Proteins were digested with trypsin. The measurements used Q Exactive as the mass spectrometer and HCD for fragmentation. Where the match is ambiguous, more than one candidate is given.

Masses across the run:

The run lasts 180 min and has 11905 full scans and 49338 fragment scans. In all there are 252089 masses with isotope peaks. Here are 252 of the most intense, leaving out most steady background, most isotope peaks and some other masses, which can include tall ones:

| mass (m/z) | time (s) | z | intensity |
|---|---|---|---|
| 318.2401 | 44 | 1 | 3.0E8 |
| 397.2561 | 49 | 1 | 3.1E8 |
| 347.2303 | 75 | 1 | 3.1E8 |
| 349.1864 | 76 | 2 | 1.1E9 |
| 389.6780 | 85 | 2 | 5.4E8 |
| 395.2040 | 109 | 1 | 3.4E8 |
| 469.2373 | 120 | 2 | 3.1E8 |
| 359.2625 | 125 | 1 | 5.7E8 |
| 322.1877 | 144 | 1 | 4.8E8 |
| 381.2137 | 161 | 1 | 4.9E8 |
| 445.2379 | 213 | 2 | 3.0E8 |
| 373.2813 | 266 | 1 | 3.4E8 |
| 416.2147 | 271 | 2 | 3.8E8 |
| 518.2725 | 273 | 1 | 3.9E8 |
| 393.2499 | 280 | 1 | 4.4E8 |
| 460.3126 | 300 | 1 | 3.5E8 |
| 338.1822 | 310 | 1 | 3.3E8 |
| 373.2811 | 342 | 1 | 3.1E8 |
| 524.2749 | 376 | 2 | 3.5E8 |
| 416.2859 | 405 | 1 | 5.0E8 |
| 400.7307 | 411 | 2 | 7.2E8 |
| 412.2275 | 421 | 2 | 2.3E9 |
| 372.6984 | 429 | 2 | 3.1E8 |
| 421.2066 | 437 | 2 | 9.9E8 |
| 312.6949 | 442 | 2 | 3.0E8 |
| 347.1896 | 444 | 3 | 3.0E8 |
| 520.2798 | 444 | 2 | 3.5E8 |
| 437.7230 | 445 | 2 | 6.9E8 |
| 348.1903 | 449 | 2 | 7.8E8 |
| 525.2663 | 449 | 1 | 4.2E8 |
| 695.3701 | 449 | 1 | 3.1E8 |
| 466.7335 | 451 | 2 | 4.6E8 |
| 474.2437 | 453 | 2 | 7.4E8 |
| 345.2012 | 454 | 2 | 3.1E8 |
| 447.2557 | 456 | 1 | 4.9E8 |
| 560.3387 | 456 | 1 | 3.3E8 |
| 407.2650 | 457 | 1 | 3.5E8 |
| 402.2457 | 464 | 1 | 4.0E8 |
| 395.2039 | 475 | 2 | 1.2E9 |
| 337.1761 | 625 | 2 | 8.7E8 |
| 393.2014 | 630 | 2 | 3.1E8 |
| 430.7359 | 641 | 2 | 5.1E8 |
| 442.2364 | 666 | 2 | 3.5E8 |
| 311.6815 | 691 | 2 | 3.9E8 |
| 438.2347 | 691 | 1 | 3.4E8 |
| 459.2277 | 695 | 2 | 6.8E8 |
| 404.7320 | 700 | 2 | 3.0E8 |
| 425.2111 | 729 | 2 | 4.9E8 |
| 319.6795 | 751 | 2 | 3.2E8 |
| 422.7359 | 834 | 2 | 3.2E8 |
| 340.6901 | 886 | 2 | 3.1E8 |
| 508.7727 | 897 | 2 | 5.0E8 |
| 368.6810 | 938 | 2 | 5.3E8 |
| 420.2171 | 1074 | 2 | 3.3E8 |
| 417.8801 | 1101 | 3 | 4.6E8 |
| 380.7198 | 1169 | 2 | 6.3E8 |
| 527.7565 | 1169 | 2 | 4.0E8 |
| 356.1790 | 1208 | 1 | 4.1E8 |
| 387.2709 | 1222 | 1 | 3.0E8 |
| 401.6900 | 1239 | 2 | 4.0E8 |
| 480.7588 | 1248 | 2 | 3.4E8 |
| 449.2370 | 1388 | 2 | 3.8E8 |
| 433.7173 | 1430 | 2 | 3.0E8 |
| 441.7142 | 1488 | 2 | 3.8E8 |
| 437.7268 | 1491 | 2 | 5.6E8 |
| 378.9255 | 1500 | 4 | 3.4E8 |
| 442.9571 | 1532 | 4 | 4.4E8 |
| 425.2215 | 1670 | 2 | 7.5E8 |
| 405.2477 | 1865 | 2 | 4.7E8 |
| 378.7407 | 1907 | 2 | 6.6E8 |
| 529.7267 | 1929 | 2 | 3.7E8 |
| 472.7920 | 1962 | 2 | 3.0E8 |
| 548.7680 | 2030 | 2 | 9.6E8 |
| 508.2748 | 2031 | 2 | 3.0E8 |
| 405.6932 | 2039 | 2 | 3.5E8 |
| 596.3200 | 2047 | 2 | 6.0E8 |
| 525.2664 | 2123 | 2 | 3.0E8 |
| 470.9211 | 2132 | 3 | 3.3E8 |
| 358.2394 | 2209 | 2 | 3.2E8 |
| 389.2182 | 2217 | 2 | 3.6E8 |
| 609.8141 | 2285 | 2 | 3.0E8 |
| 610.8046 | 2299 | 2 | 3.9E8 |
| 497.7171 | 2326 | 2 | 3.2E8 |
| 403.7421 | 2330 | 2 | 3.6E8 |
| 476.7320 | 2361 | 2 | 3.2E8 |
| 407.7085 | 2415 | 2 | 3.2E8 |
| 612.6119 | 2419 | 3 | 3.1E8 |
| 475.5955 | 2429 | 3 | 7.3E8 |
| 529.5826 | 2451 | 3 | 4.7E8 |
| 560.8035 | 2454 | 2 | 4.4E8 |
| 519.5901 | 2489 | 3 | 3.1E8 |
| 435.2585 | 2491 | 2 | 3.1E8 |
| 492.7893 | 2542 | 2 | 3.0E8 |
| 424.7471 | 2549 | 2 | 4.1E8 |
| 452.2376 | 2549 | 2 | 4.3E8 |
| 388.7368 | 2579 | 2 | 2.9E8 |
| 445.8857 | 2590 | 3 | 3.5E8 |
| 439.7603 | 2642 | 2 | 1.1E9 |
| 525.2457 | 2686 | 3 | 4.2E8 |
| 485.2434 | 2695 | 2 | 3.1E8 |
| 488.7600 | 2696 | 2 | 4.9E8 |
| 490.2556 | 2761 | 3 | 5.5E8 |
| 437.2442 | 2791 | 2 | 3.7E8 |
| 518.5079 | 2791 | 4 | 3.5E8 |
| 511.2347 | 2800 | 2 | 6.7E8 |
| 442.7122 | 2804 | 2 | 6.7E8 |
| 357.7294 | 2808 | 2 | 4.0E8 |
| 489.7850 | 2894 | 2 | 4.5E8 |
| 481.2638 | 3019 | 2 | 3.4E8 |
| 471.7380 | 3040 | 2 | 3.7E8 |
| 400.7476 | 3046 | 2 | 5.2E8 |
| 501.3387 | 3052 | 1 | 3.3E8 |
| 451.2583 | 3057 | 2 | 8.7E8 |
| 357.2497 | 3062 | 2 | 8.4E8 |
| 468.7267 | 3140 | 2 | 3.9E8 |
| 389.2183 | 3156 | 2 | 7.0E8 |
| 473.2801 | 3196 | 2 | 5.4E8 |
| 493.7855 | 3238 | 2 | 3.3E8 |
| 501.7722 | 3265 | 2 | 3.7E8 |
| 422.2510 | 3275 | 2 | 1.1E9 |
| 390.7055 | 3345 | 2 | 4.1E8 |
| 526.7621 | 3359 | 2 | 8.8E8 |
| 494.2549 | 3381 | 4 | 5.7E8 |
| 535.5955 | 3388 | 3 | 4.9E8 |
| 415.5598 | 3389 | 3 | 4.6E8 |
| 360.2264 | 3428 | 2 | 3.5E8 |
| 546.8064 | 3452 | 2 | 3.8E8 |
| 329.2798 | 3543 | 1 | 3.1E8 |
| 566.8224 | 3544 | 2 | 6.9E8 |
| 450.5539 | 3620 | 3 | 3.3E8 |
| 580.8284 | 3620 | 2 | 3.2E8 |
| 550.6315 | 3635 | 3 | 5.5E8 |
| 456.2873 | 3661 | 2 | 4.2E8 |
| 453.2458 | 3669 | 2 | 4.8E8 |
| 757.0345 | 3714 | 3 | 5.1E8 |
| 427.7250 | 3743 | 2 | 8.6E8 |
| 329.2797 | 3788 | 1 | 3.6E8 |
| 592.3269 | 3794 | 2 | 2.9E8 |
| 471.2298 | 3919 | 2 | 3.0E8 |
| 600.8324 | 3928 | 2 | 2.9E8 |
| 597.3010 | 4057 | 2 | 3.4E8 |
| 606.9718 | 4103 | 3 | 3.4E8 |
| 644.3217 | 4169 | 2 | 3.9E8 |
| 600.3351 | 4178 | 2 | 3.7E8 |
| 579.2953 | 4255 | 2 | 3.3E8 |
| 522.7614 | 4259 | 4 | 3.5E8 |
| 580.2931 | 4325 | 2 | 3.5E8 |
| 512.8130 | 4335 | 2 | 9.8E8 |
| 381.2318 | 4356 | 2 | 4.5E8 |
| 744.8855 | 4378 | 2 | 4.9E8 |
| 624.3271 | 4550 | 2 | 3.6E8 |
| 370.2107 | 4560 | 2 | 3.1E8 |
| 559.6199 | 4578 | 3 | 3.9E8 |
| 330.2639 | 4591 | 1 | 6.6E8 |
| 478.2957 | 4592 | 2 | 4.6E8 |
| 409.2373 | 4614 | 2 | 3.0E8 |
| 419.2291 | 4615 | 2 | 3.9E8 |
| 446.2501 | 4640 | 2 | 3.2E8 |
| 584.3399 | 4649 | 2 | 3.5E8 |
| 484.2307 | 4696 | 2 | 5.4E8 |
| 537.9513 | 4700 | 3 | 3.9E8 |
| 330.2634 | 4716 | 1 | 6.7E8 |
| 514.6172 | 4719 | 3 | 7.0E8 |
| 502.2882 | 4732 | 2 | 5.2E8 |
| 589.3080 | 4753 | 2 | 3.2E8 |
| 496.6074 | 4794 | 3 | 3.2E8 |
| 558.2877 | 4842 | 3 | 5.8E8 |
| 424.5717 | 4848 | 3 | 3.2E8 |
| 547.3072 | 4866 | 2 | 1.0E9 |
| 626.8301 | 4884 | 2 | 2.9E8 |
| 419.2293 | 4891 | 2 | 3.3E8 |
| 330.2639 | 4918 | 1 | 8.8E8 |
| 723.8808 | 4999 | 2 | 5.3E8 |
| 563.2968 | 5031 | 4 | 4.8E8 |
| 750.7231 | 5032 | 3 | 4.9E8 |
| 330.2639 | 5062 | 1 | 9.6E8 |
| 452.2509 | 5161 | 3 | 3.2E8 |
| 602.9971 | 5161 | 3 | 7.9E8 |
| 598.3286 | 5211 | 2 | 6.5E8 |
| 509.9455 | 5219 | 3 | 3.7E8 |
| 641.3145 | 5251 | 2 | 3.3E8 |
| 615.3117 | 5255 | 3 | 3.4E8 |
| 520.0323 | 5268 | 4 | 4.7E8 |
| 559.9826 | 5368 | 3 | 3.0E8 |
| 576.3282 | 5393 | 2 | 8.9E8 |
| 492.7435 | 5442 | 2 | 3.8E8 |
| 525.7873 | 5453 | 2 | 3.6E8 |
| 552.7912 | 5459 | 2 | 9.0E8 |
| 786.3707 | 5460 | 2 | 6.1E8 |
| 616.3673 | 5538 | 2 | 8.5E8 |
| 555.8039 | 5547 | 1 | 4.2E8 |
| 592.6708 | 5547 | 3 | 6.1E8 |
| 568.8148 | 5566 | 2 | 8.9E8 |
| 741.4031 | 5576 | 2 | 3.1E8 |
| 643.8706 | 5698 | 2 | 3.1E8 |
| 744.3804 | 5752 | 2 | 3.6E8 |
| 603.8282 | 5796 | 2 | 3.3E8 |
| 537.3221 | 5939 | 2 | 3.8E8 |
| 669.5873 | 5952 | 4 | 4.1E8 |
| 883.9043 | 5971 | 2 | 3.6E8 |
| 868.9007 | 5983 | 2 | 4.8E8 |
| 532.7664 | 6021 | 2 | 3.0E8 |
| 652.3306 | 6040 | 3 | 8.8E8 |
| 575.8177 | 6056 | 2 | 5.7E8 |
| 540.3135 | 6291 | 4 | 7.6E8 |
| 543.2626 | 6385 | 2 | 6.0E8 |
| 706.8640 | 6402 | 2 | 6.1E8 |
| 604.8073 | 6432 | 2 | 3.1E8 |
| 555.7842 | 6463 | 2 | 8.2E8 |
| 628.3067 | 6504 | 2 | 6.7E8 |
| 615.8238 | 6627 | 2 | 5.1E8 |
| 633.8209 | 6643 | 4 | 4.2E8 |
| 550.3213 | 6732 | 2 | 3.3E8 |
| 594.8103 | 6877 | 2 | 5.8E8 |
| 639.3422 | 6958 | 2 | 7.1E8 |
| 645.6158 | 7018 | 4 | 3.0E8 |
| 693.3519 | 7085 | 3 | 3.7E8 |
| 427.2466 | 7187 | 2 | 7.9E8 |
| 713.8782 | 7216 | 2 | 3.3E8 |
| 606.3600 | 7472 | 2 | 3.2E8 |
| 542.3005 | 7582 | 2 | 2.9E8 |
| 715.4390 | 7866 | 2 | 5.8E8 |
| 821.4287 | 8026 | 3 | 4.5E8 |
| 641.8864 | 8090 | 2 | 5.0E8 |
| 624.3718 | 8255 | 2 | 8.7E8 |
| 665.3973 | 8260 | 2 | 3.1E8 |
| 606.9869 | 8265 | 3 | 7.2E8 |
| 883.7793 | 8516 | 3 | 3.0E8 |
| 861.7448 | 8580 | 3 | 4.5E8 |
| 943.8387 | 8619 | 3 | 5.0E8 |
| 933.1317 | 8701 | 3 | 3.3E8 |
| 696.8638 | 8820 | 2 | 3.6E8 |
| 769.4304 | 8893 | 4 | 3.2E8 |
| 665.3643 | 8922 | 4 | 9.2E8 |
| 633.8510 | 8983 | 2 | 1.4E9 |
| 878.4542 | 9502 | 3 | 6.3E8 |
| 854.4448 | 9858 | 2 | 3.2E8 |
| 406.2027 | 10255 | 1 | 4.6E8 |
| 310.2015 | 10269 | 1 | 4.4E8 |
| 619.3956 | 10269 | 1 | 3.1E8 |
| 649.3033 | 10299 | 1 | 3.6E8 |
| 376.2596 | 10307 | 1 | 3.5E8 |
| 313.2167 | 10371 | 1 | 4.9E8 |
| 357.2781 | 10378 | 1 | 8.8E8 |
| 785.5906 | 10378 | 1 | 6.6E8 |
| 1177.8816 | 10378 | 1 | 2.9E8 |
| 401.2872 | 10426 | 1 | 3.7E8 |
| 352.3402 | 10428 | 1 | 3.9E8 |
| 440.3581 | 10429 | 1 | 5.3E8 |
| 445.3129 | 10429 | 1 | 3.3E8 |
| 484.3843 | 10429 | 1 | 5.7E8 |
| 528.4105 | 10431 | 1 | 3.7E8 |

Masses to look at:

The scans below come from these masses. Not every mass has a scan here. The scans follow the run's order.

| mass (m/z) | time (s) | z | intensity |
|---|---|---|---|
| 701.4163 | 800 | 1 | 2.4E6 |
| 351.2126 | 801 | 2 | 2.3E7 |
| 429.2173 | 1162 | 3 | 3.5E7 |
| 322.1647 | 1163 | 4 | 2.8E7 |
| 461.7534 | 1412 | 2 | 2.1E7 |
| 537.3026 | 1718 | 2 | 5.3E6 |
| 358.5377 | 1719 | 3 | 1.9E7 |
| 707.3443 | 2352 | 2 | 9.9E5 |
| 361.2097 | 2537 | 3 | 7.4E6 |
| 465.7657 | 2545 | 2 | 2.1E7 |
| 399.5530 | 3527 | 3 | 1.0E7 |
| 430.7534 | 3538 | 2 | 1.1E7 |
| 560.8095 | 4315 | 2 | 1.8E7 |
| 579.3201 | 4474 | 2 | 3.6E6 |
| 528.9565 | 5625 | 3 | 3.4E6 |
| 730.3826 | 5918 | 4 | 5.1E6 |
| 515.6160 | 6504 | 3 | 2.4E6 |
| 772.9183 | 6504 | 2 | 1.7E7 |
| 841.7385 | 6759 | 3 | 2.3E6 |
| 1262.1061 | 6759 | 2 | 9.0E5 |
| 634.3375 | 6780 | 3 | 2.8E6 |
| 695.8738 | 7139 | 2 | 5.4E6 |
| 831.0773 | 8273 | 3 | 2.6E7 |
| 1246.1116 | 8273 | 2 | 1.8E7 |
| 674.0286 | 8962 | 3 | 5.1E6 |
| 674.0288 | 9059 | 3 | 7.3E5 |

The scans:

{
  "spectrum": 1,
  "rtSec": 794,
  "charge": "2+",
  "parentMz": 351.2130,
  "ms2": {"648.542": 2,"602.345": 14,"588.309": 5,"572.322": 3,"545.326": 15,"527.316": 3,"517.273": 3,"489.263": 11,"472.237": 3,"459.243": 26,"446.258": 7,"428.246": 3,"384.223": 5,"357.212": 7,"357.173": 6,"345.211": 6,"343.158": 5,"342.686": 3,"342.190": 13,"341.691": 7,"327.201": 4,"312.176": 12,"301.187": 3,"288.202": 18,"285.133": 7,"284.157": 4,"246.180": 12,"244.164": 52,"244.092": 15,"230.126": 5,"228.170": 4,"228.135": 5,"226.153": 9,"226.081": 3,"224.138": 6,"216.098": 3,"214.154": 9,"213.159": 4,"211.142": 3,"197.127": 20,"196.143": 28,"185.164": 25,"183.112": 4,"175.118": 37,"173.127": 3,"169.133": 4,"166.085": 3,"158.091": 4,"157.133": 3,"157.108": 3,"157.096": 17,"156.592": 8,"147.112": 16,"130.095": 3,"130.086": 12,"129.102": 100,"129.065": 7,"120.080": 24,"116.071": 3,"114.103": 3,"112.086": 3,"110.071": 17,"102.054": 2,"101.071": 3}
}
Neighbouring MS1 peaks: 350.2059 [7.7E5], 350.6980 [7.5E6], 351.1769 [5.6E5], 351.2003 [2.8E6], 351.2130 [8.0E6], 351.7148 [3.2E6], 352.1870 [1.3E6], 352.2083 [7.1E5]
Fragment ions:
147.11: y1 +K
244.16: y2 +P
345.21: y3 +T
446.26: y4 +T
545.33: y5 +V
157.10: b2 +GV
357.21: b4 +VT
130.09: y1-NH3
226.15: y2-H2O
327.20: y3-H2O
428.25: y4-H2O
527.32: y5-H2O
129.10: a2
228.17: a3
Sequence: GVVTTPK
P(correct): 0.85
Alternative assignments: something unlisted (0.15)

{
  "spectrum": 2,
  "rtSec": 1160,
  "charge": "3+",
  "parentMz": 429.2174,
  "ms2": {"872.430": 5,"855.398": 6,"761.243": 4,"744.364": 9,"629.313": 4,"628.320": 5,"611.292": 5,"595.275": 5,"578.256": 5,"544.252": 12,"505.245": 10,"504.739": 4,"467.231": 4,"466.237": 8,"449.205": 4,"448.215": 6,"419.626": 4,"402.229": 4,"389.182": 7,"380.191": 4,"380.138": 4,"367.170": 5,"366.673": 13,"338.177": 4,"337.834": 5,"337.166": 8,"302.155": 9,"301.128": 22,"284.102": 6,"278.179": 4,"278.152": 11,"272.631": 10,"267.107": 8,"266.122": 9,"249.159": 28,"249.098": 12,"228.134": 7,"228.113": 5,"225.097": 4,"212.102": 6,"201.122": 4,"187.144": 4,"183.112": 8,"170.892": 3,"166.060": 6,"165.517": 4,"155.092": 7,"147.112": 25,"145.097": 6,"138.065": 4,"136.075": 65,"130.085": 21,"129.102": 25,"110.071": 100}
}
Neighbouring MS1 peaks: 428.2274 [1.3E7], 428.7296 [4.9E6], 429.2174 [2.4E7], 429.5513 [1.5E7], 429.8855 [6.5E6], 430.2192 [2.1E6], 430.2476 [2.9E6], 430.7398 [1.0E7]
Fragment ions:
147.11: y1 +K
278.15: y2 +M
544.25: y4 +HE
272.63: y4²⁺
744.36: y6 +SI
872.43: y7 +Q
505.25: y8²⁺ +H
337.17: y8³⁺
629.31: b5
504.74: b8²⁺ +IHE
129.10: y1-H2O
130.09: y1-NH3
389.18: y3-H2O
855.40: y7-NH3
578.26: y9-NH3²⁺
611.29: b5-H2O
249.16: a2
183.11: int. SI-H2O
201.12: int. SI
249.10: int. HE-H2O
266.12: int. HQ
267.11: int. HE
301.13: int. YH
380.19: int. IHE
466.24: int. HQSI
110.07: immonium H
136.08: immonium Y
Sequence: LYHQSIHEMK
P(correct): 0.99
Alternative assignments: none found

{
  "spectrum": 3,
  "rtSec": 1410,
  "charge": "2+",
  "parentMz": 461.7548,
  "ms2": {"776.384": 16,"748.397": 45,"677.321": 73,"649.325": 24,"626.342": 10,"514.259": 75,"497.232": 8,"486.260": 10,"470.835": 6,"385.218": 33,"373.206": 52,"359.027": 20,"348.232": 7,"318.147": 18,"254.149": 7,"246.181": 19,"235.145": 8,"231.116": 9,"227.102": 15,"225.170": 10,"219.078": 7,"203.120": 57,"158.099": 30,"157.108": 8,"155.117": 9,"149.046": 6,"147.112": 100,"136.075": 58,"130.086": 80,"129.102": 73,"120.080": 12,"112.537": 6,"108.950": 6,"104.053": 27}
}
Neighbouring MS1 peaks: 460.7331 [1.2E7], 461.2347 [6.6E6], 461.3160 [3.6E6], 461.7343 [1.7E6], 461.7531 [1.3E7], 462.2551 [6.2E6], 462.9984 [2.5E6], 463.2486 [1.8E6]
Fragment ions:
147.11: y1 +K
246.18: y2 +V
385.22: b3 +RID
514.26: b4 +E
677.32: b5 +Y
776.38: b6 +V
129.10: y1-H2O
130.09: y1-NH3
497.23: b4-NH3
649.33: a5
748.40: a6
136.08: immonium Y
Sequence: RIDEYVK
P(correct): 0.95
Alternative assignments: none found

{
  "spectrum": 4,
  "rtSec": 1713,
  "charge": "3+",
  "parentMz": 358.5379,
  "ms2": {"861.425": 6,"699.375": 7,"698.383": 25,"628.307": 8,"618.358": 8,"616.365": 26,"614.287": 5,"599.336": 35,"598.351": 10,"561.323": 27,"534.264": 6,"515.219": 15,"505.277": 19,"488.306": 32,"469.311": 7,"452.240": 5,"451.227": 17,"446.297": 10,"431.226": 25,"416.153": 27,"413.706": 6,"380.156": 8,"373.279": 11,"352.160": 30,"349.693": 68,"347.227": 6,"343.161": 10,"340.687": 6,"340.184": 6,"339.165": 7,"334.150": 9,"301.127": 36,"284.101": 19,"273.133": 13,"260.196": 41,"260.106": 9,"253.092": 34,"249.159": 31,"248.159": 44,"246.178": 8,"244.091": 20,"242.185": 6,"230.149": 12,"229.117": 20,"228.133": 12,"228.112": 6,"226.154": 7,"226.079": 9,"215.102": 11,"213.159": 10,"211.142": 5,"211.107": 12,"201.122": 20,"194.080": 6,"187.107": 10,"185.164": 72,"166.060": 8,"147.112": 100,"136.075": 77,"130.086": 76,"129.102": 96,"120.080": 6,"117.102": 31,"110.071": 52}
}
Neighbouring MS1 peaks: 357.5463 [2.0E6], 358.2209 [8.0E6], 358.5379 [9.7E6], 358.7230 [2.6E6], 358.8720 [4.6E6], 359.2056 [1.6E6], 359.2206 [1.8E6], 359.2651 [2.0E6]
Fragment ions:
147.11: y1 +K
248.16: y2 +T
347.23: y3 +V
446.30: y4 +V
561.32: y5 +D
698.38: y6 +H
349.69: y6²⁺
431.23: y7²⁺ +Y
213.16: b2 +VI
628.31: b5 +YHD
129.10: y1-H2O
130.09: y1-NH3
230.15: y2-H2O
340.69: y6-H2O²⁺
185.16: a2
187.11: int. DV-CO
201.12: int. VT
215.10: int. DV
253.09: int. HD
273.13: int. YH-CO
301.13: int. YH
352.16: int. HDV
416.15: int. YHD
451.23: int. HDVV
515.22: int. YHDV
110.07: immonium H
136.08: immonium Y
Sequence: VIYHDVVTK
P(correct): 0.99
Alternative assignments: none found

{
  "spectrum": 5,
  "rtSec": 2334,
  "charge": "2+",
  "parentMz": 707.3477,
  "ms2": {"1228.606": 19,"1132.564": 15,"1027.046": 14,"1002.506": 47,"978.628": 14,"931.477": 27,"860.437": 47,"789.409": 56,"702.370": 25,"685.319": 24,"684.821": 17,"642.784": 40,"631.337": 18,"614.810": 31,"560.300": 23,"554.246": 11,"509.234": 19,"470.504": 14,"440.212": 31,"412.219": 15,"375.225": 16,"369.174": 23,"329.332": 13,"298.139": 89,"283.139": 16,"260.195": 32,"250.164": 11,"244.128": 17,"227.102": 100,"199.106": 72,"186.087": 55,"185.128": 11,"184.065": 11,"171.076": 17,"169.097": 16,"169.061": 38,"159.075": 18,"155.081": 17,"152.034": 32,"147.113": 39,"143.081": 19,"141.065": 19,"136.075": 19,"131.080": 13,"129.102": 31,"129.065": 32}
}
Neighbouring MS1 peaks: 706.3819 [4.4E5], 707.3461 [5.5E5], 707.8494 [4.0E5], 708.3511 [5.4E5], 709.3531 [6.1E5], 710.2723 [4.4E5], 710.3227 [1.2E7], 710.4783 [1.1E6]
Fragment ions:
147.11: y1 +K
260.20: y2 +I
375.23: y3 +D
560.30: y5 +GQ
631.34: y6 +A
702.37: y7 +A
789.41: y8 +S
860.44: y9 +A
931.48: y10 +A
1002.51: y11 +A
1228.61: y13 +PE
614.81: y13²⁺
186.09: b2 +GQ
283.14: b3 +P
554.25: b6 +EAA
129.10: y1-H2O
169.06: b2-NH3
298.14: int. PEA
369.17: int. PEAA
440.21: int. PEAAA
Sequence: GQPEAAASAAGQDIK
P(correct): 0.99
Alternative assignments: none found

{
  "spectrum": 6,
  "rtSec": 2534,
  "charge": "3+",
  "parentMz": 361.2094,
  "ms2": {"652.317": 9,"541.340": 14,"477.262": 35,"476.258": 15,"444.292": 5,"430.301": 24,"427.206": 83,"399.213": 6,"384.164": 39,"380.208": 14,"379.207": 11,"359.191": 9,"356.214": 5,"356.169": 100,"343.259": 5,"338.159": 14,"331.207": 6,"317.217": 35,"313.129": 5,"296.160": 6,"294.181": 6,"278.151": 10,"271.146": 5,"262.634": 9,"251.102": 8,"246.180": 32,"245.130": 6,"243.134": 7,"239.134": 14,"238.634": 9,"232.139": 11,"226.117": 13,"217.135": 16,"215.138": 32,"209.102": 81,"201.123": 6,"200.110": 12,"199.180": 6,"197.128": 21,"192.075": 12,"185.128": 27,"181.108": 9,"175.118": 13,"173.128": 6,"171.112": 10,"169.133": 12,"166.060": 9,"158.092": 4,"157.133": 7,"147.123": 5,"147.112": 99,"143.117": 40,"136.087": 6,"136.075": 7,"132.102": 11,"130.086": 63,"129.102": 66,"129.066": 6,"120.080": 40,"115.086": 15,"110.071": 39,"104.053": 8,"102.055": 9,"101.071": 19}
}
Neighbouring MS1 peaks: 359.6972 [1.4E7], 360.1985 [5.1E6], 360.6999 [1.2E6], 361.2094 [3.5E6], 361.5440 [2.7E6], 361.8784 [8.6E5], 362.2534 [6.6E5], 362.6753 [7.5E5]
Fragment ions:
147.11: y1 +K
246.18: y2 +V
317.22: y3 +A
430.30: y4 +I
209.10: b2 +AH
356.17: b3 +F
427.21: b4 +A
262.63: b5²⁺ +P
652.32: b6 +Q
129.10: y1-H2O
130.09: y1-NH3
338.16: b3-H2O
181.11: a2
399.21: a4
143.12: int. AV-CO
157.13: int. IA-CO
171.11: int. AV
185.13: int. IA
226.12: int. PQ
101.07: immonium Q
110.07: immonium H
120.08: immonium F
Sequence: AHFAPQIAVK
P(correct): 0.99
Alternative assignments: none found

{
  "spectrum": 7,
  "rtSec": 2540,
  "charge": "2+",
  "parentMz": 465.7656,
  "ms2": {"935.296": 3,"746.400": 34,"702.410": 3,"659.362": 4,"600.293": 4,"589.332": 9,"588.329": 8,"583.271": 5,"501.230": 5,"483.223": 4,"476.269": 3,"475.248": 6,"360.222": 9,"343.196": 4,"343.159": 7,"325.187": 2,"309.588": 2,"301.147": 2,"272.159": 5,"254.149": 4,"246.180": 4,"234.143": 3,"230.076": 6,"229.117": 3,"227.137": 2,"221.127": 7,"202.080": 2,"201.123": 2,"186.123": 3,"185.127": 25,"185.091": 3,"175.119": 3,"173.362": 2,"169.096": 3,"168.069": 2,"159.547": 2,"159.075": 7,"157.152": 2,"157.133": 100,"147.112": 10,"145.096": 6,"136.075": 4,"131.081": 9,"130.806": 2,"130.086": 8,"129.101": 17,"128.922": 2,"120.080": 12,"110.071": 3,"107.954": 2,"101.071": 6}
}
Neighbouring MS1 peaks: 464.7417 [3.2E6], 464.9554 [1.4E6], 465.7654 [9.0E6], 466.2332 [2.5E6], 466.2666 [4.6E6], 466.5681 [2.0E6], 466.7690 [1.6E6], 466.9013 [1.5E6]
Fragment ions:
147.11: y1 +K
246.18: y2 +V
360.22: y3 +N
475.25: y4 +D
588.33: y5 +L
659.36: y6 +A
746.40: y7 +S
185.13: b2 +AI
272.16: b3 +S
343.20: b4 +A
129.10: y1-H2O
130.09: y1-NH3
254.15: b3-H2O
325.19: b4-H2O
157.13: a2
131.08: int. SA-CO
159.08: int. SA
201.12: int. IS
202.08: int. DN-CO
229.12: int. LD
230.08: int. DN
343.16: int. LDN
Sequence: AISALDNVK
P(correct): 0.99
Alternative assignments: none found

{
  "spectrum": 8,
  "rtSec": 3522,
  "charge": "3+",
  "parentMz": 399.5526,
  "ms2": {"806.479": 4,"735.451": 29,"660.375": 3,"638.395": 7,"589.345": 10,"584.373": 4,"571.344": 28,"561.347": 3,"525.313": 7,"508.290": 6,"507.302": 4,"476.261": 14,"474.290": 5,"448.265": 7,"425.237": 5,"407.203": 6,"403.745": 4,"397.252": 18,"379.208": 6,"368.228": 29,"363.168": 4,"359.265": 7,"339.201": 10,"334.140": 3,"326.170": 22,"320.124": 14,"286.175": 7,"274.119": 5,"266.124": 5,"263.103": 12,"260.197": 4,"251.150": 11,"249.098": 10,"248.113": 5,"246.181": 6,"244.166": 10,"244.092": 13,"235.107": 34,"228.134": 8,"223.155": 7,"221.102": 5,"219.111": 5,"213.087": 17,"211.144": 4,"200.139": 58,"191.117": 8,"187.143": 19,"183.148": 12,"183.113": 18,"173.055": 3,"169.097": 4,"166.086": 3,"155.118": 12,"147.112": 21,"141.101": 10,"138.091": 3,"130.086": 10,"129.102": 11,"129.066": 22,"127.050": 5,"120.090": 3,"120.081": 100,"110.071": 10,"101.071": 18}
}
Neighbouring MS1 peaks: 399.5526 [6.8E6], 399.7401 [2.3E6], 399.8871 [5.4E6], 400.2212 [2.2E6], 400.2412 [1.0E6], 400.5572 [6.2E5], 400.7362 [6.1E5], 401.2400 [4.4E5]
Fragment ions:
147.11: y1 +K
260.20: y2 +I
397.25: y3 +H
525.31: y4 +Q
638.40: y5 +L
735.45: y6 +P
368.23: y6²⁺
806.48: y7 +A
403.75: y7²⁺
129.07: b2 +AG
244.09: b3 +D
129.10: y1-H2O
130.09: y1-NH3
507.30: y4-H2O
508.29: y4-NH3
101.07: a2
320.12: int. GDF
334.14: int. DFA
339.20: int. PLQ
379.21: int. LQH
476.26: int. PLQH
589.35: int. PLQHI
110.07: immonium H
120.08: immonium F
Sequence: AGDFAPLQHIK
P(correct): 0.99
Alternative assignments: none found

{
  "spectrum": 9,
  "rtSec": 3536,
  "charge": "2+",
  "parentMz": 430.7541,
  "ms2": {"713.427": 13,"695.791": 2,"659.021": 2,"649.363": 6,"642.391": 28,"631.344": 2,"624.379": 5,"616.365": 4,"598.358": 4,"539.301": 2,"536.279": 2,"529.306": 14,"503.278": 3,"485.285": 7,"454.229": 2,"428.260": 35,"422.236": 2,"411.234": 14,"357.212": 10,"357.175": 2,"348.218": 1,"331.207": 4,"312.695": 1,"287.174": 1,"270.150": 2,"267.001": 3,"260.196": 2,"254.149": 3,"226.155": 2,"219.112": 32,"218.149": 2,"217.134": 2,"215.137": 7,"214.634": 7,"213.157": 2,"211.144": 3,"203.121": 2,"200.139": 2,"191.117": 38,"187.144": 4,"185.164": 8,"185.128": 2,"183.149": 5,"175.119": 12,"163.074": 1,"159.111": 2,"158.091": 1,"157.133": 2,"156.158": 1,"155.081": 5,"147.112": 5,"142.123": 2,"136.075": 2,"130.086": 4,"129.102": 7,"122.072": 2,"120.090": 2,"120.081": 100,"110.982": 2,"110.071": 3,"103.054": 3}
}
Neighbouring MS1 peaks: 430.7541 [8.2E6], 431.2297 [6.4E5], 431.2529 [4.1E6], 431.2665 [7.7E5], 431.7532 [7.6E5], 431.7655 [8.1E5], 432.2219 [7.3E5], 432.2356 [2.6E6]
Fragment ions:
175.12: y1 +R
331.21: y3 +GV
428.26: y4 +P
214.63: y4²⁺
529.31: y5 +T
642.39: y6 +L
713.43: y7 +A
219.11: b2 +FA
158.09: y1-NH3
411.23: y4-NH3
624.38: y6-H2O
312.70: y6-H2O²⁺
191.12: a2
422.24: prec-NH3²⁺
155.08: int. PG
157.13: int. AL-CO
185.13: int. AL
187.14: int. LT-CO
215.14: int. LT
254.15: int. PGV
120.08: immonium F
Sequence: FALTPGVR
P(correct): 0.95
Alternative assignments: none found

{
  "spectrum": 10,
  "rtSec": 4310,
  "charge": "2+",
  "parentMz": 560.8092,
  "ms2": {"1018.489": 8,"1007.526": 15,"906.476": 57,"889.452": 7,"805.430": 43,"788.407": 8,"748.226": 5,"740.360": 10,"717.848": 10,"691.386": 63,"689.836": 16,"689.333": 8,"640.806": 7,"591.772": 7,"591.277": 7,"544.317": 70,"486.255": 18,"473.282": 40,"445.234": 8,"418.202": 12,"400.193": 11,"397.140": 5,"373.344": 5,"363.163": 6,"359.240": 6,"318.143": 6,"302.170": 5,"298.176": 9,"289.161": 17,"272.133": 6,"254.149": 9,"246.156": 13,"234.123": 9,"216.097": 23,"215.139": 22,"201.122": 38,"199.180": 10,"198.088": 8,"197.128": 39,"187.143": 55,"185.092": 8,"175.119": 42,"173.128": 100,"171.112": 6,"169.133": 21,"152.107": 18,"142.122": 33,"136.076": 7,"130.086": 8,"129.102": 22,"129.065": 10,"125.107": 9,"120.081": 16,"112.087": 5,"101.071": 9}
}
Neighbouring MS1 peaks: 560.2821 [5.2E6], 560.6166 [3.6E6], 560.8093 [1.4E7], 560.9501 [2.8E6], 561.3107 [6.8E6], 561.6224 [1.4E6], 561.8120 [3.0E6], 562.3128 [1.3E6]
Fragment ions:
175.12: y1 +R
246.16: y2 +A
359.24: y3 +L
473.28: y4 +N
544.32: y5 +A
691.39: y6 +F
805.43: y7 +N
906.48: y8 +T
1007.53: y9 +T
215.14: b2 +LT
788.41: y7-NH3
889.45: y8-NH3
445.23: y8-NH3²⁺
197.13: b2-H2O
298.18: b3-H2O
187.14: a2
198.09: int. TN-H2O
216.10: int. TN
363.16: int. TNF
112.09: immonium R-NH3
120.08: immonium F
Sequence: LTTNFANLAR
P(correct): 0.95
Alternative assignments: none found

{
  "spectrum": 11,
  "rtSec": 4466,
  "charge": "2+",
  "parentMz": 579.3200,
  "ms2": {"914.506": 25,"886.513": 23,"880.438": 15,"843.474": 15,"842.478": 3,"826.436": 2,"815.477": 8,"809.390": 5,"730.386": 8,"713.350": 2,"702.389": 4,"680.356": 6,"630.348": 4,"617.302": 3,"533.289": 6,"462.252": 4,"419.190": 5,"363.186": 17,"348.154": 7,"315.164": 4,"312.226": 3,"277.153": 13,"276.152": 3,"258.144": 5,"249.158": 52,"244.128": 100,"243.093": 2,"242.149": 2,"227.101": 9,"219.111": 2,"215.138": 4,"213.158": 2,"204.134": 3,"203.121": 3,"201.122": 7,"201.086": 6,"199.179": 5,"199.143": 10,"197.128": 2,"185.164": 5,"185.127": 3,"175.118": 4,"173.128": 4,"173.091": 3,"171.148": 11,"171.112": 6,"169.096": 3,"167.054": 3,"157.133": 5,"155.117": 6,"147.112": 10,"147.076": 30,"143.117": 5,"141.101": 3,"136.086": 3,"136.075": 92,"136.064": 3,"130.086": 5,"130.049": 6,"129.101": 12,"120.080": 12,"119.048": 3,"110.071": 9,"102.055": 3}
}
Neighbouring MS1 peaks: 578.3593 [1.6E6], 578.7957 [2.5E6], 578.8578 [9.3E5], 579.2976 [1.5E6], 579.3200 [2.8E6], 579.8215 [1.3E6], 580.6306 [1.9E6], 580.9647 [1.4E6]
Fragment ions:
147.08: y1 +Q
244.13: y2 +P
315.16: y3 +A
617.30: b5
730.39: b6 +I
843.47: b7 +L
914.51: b8 +A
130.05: y1-NH3
227.10: y2-NH3
826.44: b7-NH3
702.39: a6
815.48: a7
886.51: a8
102.06: immonium E
Sequence: RVEMTILAPQ
P(correct): 0.99
Alternative assignments: none found

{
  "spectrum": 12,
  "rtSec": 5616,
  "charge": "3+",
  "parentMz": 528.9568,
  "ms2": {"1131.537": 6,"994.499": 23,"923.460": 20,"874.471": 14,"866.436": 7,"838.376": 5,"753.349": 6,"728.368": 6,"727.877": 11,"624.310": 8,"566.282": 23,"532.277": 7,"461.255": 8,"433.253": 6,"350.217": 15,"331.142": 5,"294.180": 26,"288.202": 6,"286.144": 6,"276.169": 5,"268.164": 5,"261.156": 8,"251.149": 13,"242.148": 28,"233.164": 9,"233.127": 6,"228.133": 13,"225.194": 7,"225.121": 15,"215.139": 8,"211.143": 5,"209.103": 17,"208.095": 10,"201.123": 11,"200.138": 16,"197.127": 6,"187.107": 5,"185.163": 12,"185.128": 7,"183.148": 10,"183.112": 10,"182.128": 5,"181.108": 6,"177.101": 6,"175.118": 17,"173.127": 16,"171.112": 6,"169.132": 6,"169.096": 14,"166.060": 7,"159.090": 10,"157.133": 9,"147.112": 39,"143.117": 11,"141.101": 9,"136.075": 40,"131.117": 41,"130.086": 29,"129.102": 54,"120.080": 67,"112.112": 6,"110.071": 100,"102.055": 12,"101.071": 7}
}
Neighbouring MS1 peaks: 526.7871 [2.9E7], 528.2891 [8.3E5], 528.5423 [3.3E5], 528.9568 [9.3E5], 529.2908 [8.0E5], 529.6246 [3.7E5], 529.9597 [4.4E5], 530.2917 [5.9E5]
Fragment ions:
147.11: y1 +K
294.18: y2 +F
624.31: y5 +C(cam)GI
753.35: y6 +E
866.44: y7 +L
923.46: y8 +G
994.50: y9 +A
566.28: y10²⁺ +H
242.15: b2 +LQ
129.10: y1-H2O
130.09: y1-NH3
276.17: y2-H2O
727.88: y13-NH3²⁺
225.12: b2-NH3
143.12: int. GL-CO
171.11: int. GL
181.11: int. HA-CO
200.14: int. QV-CO
209.10: int. HA
228.13: int. QV
233.16: int. IF-CO
251.15: int. IH
261.16: int. IF
331.14: int. C(cam)GI
350.22: int. VIH
101.07: immonium Q
102.06: immonium E
110.07: immonium H
120.08: immonium F
Sequence: LQVIHAGLEC(cam)GIFK
P(correct): 0.99
Alternative assignments: none found

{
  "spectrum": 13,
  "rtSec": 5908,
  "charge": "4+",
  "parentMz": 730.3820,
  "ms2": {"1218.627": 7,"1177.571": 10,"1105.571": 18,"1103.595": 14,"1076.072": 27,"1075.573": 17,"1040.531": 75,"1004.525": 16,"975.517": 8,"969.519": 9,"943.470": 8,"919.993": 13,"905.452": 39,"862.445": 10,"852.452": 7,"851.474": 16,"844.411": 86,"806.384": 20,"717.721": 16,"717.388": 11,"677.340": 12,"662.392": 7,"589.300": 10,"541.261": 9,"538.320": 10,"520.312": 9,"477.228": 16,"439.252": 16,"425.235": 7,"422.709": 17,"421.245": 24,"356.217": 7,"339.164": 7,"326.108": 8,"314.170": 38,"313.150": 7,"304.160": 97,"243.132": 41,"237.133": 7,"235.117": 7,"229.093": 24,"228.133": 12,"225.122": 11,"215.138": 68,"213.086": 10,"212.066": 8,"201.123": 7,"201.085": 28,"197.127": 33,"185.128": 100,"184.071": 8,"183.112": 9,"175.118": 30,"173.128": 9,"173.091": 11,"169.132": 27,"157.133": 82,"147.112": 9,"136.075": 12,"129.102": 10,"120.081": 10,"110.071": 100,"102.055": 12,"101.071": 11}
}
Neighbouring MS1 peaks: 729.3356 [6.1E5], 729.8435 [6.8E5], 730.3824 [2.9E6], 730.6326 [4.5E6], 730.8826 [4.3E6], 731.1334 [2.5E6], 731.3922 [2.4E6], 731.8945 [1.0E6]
Fragment ions:
175.12: y1 +R
304.16: y2 +E
844.41: y7
422.71: y7²⁺
1040.53: y9 +PV
589.30: y10²⁺ +H
919.99: y16²⁺
969.52: y17²⁺ +V
1075.57: y19²⁺ +PD
185.13: b2 +IA
314.17: b3 +E
157.13: a2
169.13: int. PV-CO
173.09: int. AE-CO
197.13: int. PV
201.09: int. AE
213.09: int. PD
215.14: int. EL-CO
225.12: int. EL-H2O
228.13: int. LN
229.09: int. NN
235.12: int. HP
237.13: int. VH
243.13: int. EL
313.15: int. PSQ
541.26: int. PSQID
101.07: immonium Q
102.06: immonium E
110.07: immonium H
1076.07: y19²⁺ iso1
Sequence: IAELNNNPDVHGILLQHPVPSQIDER
P(correct): 0.90
Alternative assignments: none found

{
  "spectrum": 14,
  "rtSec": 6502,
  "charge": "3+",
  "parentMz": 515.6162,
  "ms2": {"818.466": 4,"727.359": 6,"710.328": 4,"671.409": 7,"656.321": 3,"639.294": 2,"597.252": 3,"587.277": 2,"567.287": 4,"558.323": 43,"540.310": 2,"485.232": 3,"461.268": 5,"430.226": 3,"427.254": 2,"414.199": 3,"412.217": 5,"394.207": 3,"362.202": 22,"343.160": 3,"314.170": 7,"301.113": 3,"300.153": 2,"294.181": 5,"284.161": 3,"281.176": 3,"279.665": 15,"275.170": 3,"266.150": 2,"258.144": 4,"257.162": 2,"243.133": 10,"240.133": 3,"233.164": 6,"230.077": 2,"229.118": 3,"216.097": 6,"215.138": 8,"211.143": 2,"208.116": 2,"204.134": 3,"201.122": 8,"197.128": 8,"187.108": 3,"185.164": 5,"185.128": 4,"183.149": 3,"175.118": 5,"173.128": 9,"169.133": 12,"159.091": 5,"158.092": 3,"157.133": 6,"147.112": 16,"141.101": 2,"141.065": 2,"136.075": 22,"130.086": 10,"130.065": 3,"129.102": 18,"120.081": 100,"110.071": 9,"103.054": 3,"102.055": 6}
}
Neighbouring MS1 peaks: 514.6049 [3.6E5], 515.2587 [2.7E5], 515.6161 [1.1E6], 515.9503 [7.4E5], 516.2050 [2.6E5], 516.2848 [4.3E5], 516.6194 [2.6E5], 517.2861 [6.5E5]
Fragment ions:
147.11: y1 +K
275.17: y2 +Q
362.20: y3 +S
461.27: y4 +V
558.32: y5 +P
279.67: y5²⁺
671.41: y6 +L
243.13: b2 +LE
314.17: b3 +A
427.25: b4 +L
656.32: b6 +DN
727.36: b7 +A
129.10: y1-H2O
130.09: y1-NH3
257.16: y2-H2O
258.14: y2-NH3
540.31: y5-H2O
639.29: b6-NH3
710.33: b7-NH3
215.14: a2
157.13: int. AL-CO
169.13: int. PV-CO
183.15: int. LP-CO
185.13: int. AL
187.11: int. VS
197.13: int. PV
201.12: int. LD-CO
211.14: int. LP
216.10: int. SQ
229.12: int. LD
230.08: int. DN
266.15: int. PVS-H2O
284.16: int. PVS
300.15: int. ALD
301.11: int. DNA
343.16: int. LDN
412.22: int. PVSQ
414.20: int. ALDN
102.06: immonium E
120.08: immonium F
Sequence: LEALDNAFLPVSQK
P(correct): 0.99
Alternative assignments: none found

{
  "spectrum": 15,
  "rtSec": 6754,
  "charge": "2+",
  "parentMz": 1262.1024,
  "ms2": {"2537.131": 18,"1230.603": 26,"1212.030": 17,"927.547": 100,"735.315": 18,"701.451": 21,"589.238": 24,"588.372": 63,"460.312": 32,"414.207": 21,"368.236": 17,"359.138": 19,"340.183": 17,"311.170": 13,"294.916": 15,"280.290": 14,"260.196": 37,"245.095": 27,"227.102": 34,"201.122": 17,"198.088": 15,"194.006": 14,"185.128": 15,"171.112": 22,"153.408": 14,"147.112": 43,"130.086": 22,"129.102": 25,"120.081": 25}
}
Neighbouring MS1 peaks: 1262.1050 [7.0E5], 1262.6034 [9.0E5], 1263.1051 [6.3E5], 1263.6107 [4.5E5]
Fragment ions:
147.11: y1 +K
260.20: y2 +I
460.31: y4 +TV
588.37: y6 +GA
701.45: y7 +L
927.55: y9 +PE
735.32: b7
129.10: y1-H2O
130.09: y1-NH3
589.24: b6-H2O
171.11: a2
201.12: int. TV
227.10: int. PE
245.10: int. PM(ox)
340.18: int. PEL
359.14: int. PM(ox)GG
120.08: immonium F
Sequence: TPM(ox)GGFQGDLNEVSM(ox)PELGATVIK
P(correct): 0.90
Alternative assignments: none found

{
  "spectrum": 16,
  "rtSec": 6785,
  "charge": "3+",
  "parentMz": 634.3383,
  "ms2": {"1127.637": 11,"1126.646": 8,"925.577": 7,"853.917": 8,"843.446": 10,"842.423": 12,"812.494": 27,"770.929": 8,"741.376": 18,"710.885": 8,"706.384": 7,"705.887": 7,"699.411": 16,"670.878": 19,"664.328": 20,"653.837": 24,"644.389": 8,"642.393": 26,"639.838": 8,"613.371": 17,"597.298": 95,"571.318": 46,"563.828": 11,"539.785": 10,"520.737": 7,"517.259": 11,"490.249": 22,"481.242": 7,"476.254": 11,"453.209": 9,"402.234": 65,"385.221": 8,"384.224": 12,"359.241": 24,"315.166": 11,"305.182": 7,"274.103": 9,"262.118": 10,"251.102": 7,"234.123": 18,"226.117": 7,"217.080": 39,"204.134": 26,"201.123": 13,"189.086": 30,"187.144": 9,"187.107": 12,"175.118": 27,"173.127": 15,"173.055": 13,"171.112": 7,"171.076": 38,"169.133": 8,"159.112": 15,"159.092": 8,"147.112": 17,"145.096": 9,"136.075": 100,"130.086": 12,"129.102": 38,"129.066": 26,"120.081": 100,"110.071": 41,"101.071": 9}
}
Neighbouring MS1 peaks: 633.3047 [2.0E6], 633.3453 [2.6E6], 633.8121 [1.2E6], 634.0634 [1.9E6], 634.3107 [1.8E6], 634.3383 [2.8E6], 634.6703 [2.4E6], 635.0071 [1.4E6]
Fragment ions:
175.12: y1 +R
359.24: y3 +LA
571.32: y5 +PD
699.41: y6 +K
812.49: y7 +L
925.58: y8 +L
1126.65: y10 +SN
563.83: y10²⁺
613.37: y11²⁺ +V
670.88: y12²⁺ +D
770.93: y14²⁺ +SL
217.08: b2 +TD
274.10: b3 +G
189.09: a2
315.17: int. SNL
Sequence: TDGSSLDVSNLLKPDLAR
P(correct): 0.99
Alternative assignments: none found
Likely also present: LRDIQDTHVDLLGNDYFDPTGK/4 at m/z 633.82, with y1 147.11, y2 204.13, y3 305.18, y4 402.23, y5 517.26, y6 664.33

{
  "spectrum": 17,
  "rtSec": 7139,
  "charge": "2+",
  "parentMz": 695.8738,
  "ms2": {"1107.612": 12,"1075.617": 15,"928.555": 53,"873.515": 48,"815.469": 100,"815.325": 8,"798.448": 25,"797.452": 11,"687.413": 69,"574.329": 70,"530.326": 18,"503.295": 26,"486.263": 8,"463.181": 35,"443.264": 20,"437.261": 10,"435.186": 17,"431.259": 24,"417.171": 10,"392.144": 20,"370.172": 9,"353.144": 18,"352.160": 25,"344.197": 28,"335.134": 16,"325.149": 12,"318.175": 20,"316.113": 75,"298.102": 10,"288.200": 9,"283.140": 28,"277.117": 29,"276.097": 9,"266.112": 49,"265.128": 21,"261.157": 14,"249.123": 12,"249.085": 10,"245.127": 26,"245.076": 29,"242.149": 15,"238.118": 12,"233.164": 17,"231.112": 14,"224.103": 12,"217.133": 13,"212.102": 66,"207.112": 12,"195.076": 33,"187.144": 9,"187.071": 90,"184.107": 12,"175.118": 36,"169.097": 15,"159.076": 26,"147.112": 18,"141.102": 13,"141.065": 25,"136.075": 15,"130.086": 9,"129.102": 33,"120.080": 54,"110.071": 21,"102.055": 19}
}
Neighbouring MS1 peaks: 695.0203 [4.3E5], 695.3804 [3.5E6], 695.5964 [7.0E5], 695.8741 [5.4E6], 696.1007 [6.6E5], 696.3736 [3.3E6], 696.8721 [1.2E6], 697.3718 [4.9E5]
Fragment ions:
175.12: y1 +R
288.20: y2 +L
503.30: y4 +NT
574.33: y5 +A
687.41: y6 +L
815.47: y7 +Q
928.56: y8 +I
1075.62: y9 +F
187.07: b2 +AD
316.11: b3 +E
463.18: b4 +F
486.26: y4-NH3
798.45: y7-NH3
298.10: b3-H2O
159.08: a2
435.19: a4
233.16: int. FI-CO
242.15: int. IQ
245.08: int. DE
249.12: int. EF-CO
261.16: int. FI
277.12: int. EF
392.14: int. DEF
102.06: immonium E
120.08: immonium F
Sequence: ADEFIQLANTLR
P(correct): 0.99
Alternative assignments: none found

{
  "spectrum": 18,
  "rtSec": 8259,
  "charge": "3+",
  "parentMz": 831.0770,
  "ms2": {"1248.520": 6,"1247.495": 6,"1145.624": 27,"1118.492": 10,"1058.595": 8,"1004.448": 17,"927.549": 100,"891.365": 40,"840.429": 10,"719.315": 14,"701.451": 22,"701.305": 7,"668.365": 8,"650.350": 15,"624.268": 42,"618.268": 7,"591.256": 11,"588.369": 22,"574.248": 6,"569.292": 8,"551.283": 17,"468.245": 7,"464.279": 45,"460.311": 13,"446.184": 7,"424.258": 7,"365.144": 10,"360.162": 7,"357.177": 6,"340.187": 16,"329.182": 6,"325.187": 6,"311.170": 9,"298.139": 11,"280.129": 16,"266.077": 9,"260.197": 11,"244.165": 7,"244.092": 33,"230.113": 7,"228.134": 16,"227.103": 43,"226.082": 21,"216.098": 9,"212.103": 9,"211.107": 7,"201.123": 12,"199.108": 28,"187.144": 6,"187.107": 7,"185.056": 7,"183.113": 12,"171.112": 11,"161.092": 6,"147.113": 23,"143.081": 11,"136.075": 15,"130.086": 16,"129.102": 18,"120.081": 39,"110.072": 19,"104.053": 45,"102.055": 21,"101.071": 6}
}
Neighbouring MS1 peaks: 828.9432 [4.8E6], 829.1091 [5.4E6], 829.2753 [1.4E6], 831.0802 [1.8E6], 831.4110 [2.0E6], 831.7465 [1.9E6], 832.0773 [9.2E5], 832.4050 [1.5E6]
Compared with scan 15, the neutral mass is about 31.98 Da lighter. Shared peaks include that scan's y1, y2, y4, y6, y7 and y9.
Fragment ions:
147.11: y1 +K
260.20: y2 +I
460.31: y4 +TV
588.37: y6 +GA
701.45: y7 +L
927.55: y9 +PE
464.28: y9²⁺
1058.60: y10 +M
1145.62: y11 +S
199.11: b2 +TP
591.26: b6
719.32: b7 +Q
891.37: b9 +GD
1004.45: b10 +L
1118.49: b11 +N
129.10: y1-H2O
130.09: y1-NH3
701.31: b7-H2O
171.11: a2
183.11: int. TV-H2O
187.11: int. VS
201.12: int. TV
212.10: int. GAT-H2O
216.10: int. NE-CO
226.08: int. NE-H2O
227.10: int. PE
228.13: int. LN
230.11: int. GAT
244.09: int. NE
329.18: int. GATV
340.19: int. PEL
357.18: int. LNE
468.25: int. PELGA
569.29: int. PELGAT
618.27: int. PMGGFQ
101.07: immonium Q
102.06: immonium E
104.05: immonium M
120.08: immonium F
Sequence: TPMGGFQGDLNEVSMPELGATVIK
P(correct): 0.99
Alternative assignments: none found

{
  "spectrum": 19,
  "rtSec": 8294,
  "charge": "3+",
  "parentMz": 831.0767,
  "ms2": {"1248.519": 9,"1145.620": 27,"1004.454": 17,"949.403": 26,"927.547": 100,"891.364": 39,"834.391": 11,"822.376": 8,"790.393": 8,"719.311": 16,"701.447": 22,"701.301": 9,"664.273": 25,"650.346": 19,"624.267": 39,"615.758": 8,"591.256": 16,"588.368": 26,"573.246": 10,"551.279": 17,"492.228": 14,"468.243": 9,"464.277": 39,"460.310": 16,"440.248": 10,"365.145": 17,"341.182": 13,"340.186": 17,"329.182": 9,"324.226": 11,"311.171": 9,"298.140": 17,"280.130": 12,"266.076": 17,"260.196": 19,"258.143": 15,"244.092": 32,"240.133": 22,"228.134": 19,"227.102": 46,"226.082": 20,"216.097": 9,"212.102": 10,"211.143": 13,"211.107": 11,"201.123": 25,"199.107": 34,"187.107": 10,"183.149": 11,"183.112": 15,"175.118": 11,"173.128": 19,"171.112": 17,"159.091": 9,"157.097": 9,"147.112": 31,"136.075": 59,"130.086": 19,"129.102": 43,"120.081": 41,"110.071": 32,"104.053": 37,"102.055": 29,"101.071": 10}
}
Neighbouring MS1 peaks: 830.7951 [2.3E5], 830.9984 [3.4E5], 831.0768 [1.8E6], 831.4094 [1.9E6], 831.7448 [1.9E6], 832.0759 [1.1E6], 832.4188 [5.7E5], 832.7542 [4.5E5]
The same precursor as scan 18. The peaks in common include that scan's y1, y2, y4, y6, y7, y9, y9²⁺ and y11.
Fragment ions:
147.11: y1 +K
260.20: y2 +I
460.31: y4 +TV
588.37: y6 +GA
701.45: y7 +L
927.55: y9 +PE
464.28: y9²⁺
1145.62: y11 +SM
199.11: b2 +TP
591.26: b6
719.31: b7 +Q
891.36: b9 +GD
1004.45: b10 +L
129.10: y1-H2O
130.09: y1-NH3
573.25: b6-H2O
701.30: b7-H2O
171.11: a2
329.18: int. GATV
340.19: int. PEL
468.24: int. PELGA
101.07: immonium Q
102.06: immonium E
104.05: immonium M
120.08: immonium F
Sequence: TPMGGFQGDLNEVSMPELGATVIK
P(correct): 0.99
Alternative assignments: none found

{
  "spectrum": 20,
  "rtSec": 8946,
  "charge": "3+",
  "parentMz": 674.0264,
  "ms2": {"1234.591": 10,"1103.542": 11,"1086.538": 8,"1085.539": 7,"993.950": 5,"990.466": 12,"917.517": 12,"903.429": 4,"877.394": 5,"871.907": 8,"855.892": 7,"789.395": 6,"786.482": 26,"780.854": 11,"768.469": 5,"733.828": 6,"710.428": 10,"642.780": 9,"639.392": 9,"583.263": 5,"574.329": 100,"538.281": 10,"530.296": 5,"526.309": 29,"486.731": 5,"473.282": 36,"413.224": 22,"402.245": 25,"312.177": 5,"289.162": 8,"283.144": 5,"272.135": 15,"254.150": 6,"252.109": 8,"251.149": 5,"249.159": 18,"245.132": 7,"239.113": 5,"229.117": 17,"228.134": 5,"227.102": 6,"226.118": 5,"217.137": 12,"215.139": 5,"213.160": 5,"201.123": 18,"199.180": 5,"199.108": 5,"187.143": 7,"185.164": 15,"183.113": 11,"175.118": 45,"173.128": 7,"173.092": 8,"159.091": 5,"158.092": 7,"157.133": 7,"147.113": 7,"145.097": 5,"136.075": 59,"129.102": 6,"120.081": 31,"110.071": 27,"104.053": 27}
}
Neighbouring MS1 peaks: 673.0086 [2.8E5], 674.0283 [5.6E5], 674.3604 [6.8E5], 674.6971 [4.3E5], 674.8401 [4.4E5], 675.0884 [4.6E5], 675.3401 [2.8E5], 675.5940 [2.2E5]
Fragment ions:
175.12: y1 +R
289.16: y2 +N
402.25: y3 +L
473.28: y4 +A
574.33: y5 +T
786.48: y7 +LV
917.52: y8 +M
229.12: b2 +ID
789.40: b6
903.43: b7 +N
990.47: b8 +S
1103.54: b9 +L
1234.59: b10 +M
158.09: y1-NH3
272.14: y2-NH3
768.47: y7-H2O
486.73: b8-H2O²⁺
1085.54: b9-H2O
201.12: a2
145.10: int. TA-CO
173.09: int. TA
185.16: int. LV-CO
213.16: int. LV
217.14: int. LM-CO
228.13: int. LN
245.13: int. LM
251.15: int. LH
252.11: int. HN
104.05: immonium M
110.07: immonium H
120.08: immonium F
136.08: immonium Y
1086.54: b9-H2O iso1
Sequence: IDYFLHNSLMLVTALNR
P(correct): 0.99
Alternative assignments: none found

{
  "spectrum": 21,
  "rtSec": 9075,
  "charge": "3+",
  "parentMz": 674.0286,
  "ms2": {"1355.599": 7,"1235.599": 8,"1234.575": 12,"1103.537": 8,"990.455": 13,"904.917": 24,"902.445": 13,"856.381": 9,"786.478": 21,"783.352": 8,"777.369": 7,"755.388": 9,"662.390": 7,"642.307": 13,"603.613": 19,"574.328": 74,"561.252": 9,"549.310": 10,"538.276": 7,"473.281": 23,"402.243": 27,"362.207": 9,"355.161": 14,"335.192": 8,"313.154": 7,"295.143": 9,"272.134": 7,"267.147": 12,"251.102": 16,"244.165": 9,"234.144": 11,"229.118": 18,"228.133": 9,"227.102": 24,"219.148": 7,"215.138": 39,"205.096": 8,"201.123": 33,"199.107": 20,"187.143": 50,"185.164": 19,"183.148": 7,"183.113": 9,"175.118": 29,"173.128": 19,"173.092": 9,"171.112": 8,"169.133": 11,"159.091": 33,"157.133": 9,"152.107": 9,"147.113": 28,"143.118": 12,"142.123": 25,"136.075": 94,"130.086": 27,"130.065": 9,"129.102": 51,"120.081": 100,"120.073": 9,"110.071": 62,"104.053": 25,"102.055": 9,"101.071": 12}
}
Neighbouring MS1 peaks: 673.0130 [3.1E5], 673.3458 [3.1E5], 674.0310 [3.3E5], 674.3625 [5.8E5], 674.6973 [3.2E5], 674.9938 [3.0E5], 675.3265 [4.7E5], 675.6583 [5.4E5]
The same precursor as scan 20, but 2 min later. Recurring here: that scan's b8, b9, b10, y1, y3, y4, y5 and y7.
Fragment ions:
175.12: y1 +R
402.24: y3 +LN
473.28: y4 +A
574.33: y5 +T
786.48: y7 +LV
229.12: b2 +ID
990.46: b8
1103.54: b9 +L
1234.58: b10 +M
272.13: y2-NH3
201.12: a2
173.09: int. TA
228.13: int. LN
104.05: immonium M
110.07: immonium H
120.08: immonium F
136.08: immonium Y
Sequence: IDYFLHNSLMLVTALNR
P(correct): 0.99
Alternative assignments: none found

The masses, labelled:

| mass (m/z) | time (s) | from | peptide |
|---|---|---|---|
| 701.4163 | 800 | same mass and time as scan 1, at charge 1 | GVVTTPK |
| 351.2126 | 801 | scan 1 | GVVTTPK |
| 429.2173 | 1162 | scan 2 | LYHQSIHEMK |
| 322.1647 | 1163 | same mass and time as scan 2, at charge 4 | LYHQSIHEMK |
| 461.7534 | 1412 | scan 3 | RIDEYVK |
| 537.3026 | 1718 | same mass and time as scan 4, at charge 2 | VIYHDVVTK |
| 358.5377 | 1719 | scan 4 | VIYHDVVTK |
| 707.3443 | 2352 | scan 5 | GQPEAAASAAGQDIK |
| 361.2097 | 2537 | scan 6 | AHFAPQIAVK |
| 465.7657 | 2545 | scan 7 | AISALDNVK |
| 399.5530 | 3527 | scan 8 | AGDFAPLQHIK |
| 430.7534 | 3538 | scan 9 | FALTPGVR |
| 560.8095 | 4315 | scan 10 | LTTNFANLAR |
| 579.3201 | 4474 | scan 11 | RVEMTILAPQ |
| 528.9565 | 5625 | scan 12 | LQVIHAGLEC(cam)GIFK |
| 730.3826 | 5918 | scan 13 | IAELNNNPDVHGILLQHPVPSQIDER |
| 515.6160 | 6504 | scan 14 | LEALDNAFLPVSQK |
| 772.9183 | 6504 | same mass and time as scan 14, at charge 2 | LEALDNAFLPVSQK |
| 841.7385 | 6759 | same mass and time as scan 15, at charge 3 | TPM(ox)GGFQGDLNEVSM(ox)PELGATVIK |
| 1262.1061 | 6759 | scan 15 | TPM(ox)GGFQGDLNEVSM(ox)PELGATVIK |
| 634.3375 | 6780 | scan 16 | TDGSSLDVSNLLKPDLAR |
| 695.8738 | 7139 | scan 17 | ADEFIQLANTLR |
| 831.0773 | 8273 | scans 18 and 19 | TPMGGFQGDLNEVSMPELGATVIK |
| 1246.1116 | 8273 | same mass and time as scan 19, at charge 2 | TPMGGFQGDLNEVSMPELGATVIK |
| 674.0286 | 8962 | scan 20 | IDYFLHNSLMLVTALNR |
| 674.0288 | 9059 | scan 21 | IDYFLHNSLMLVTALNR |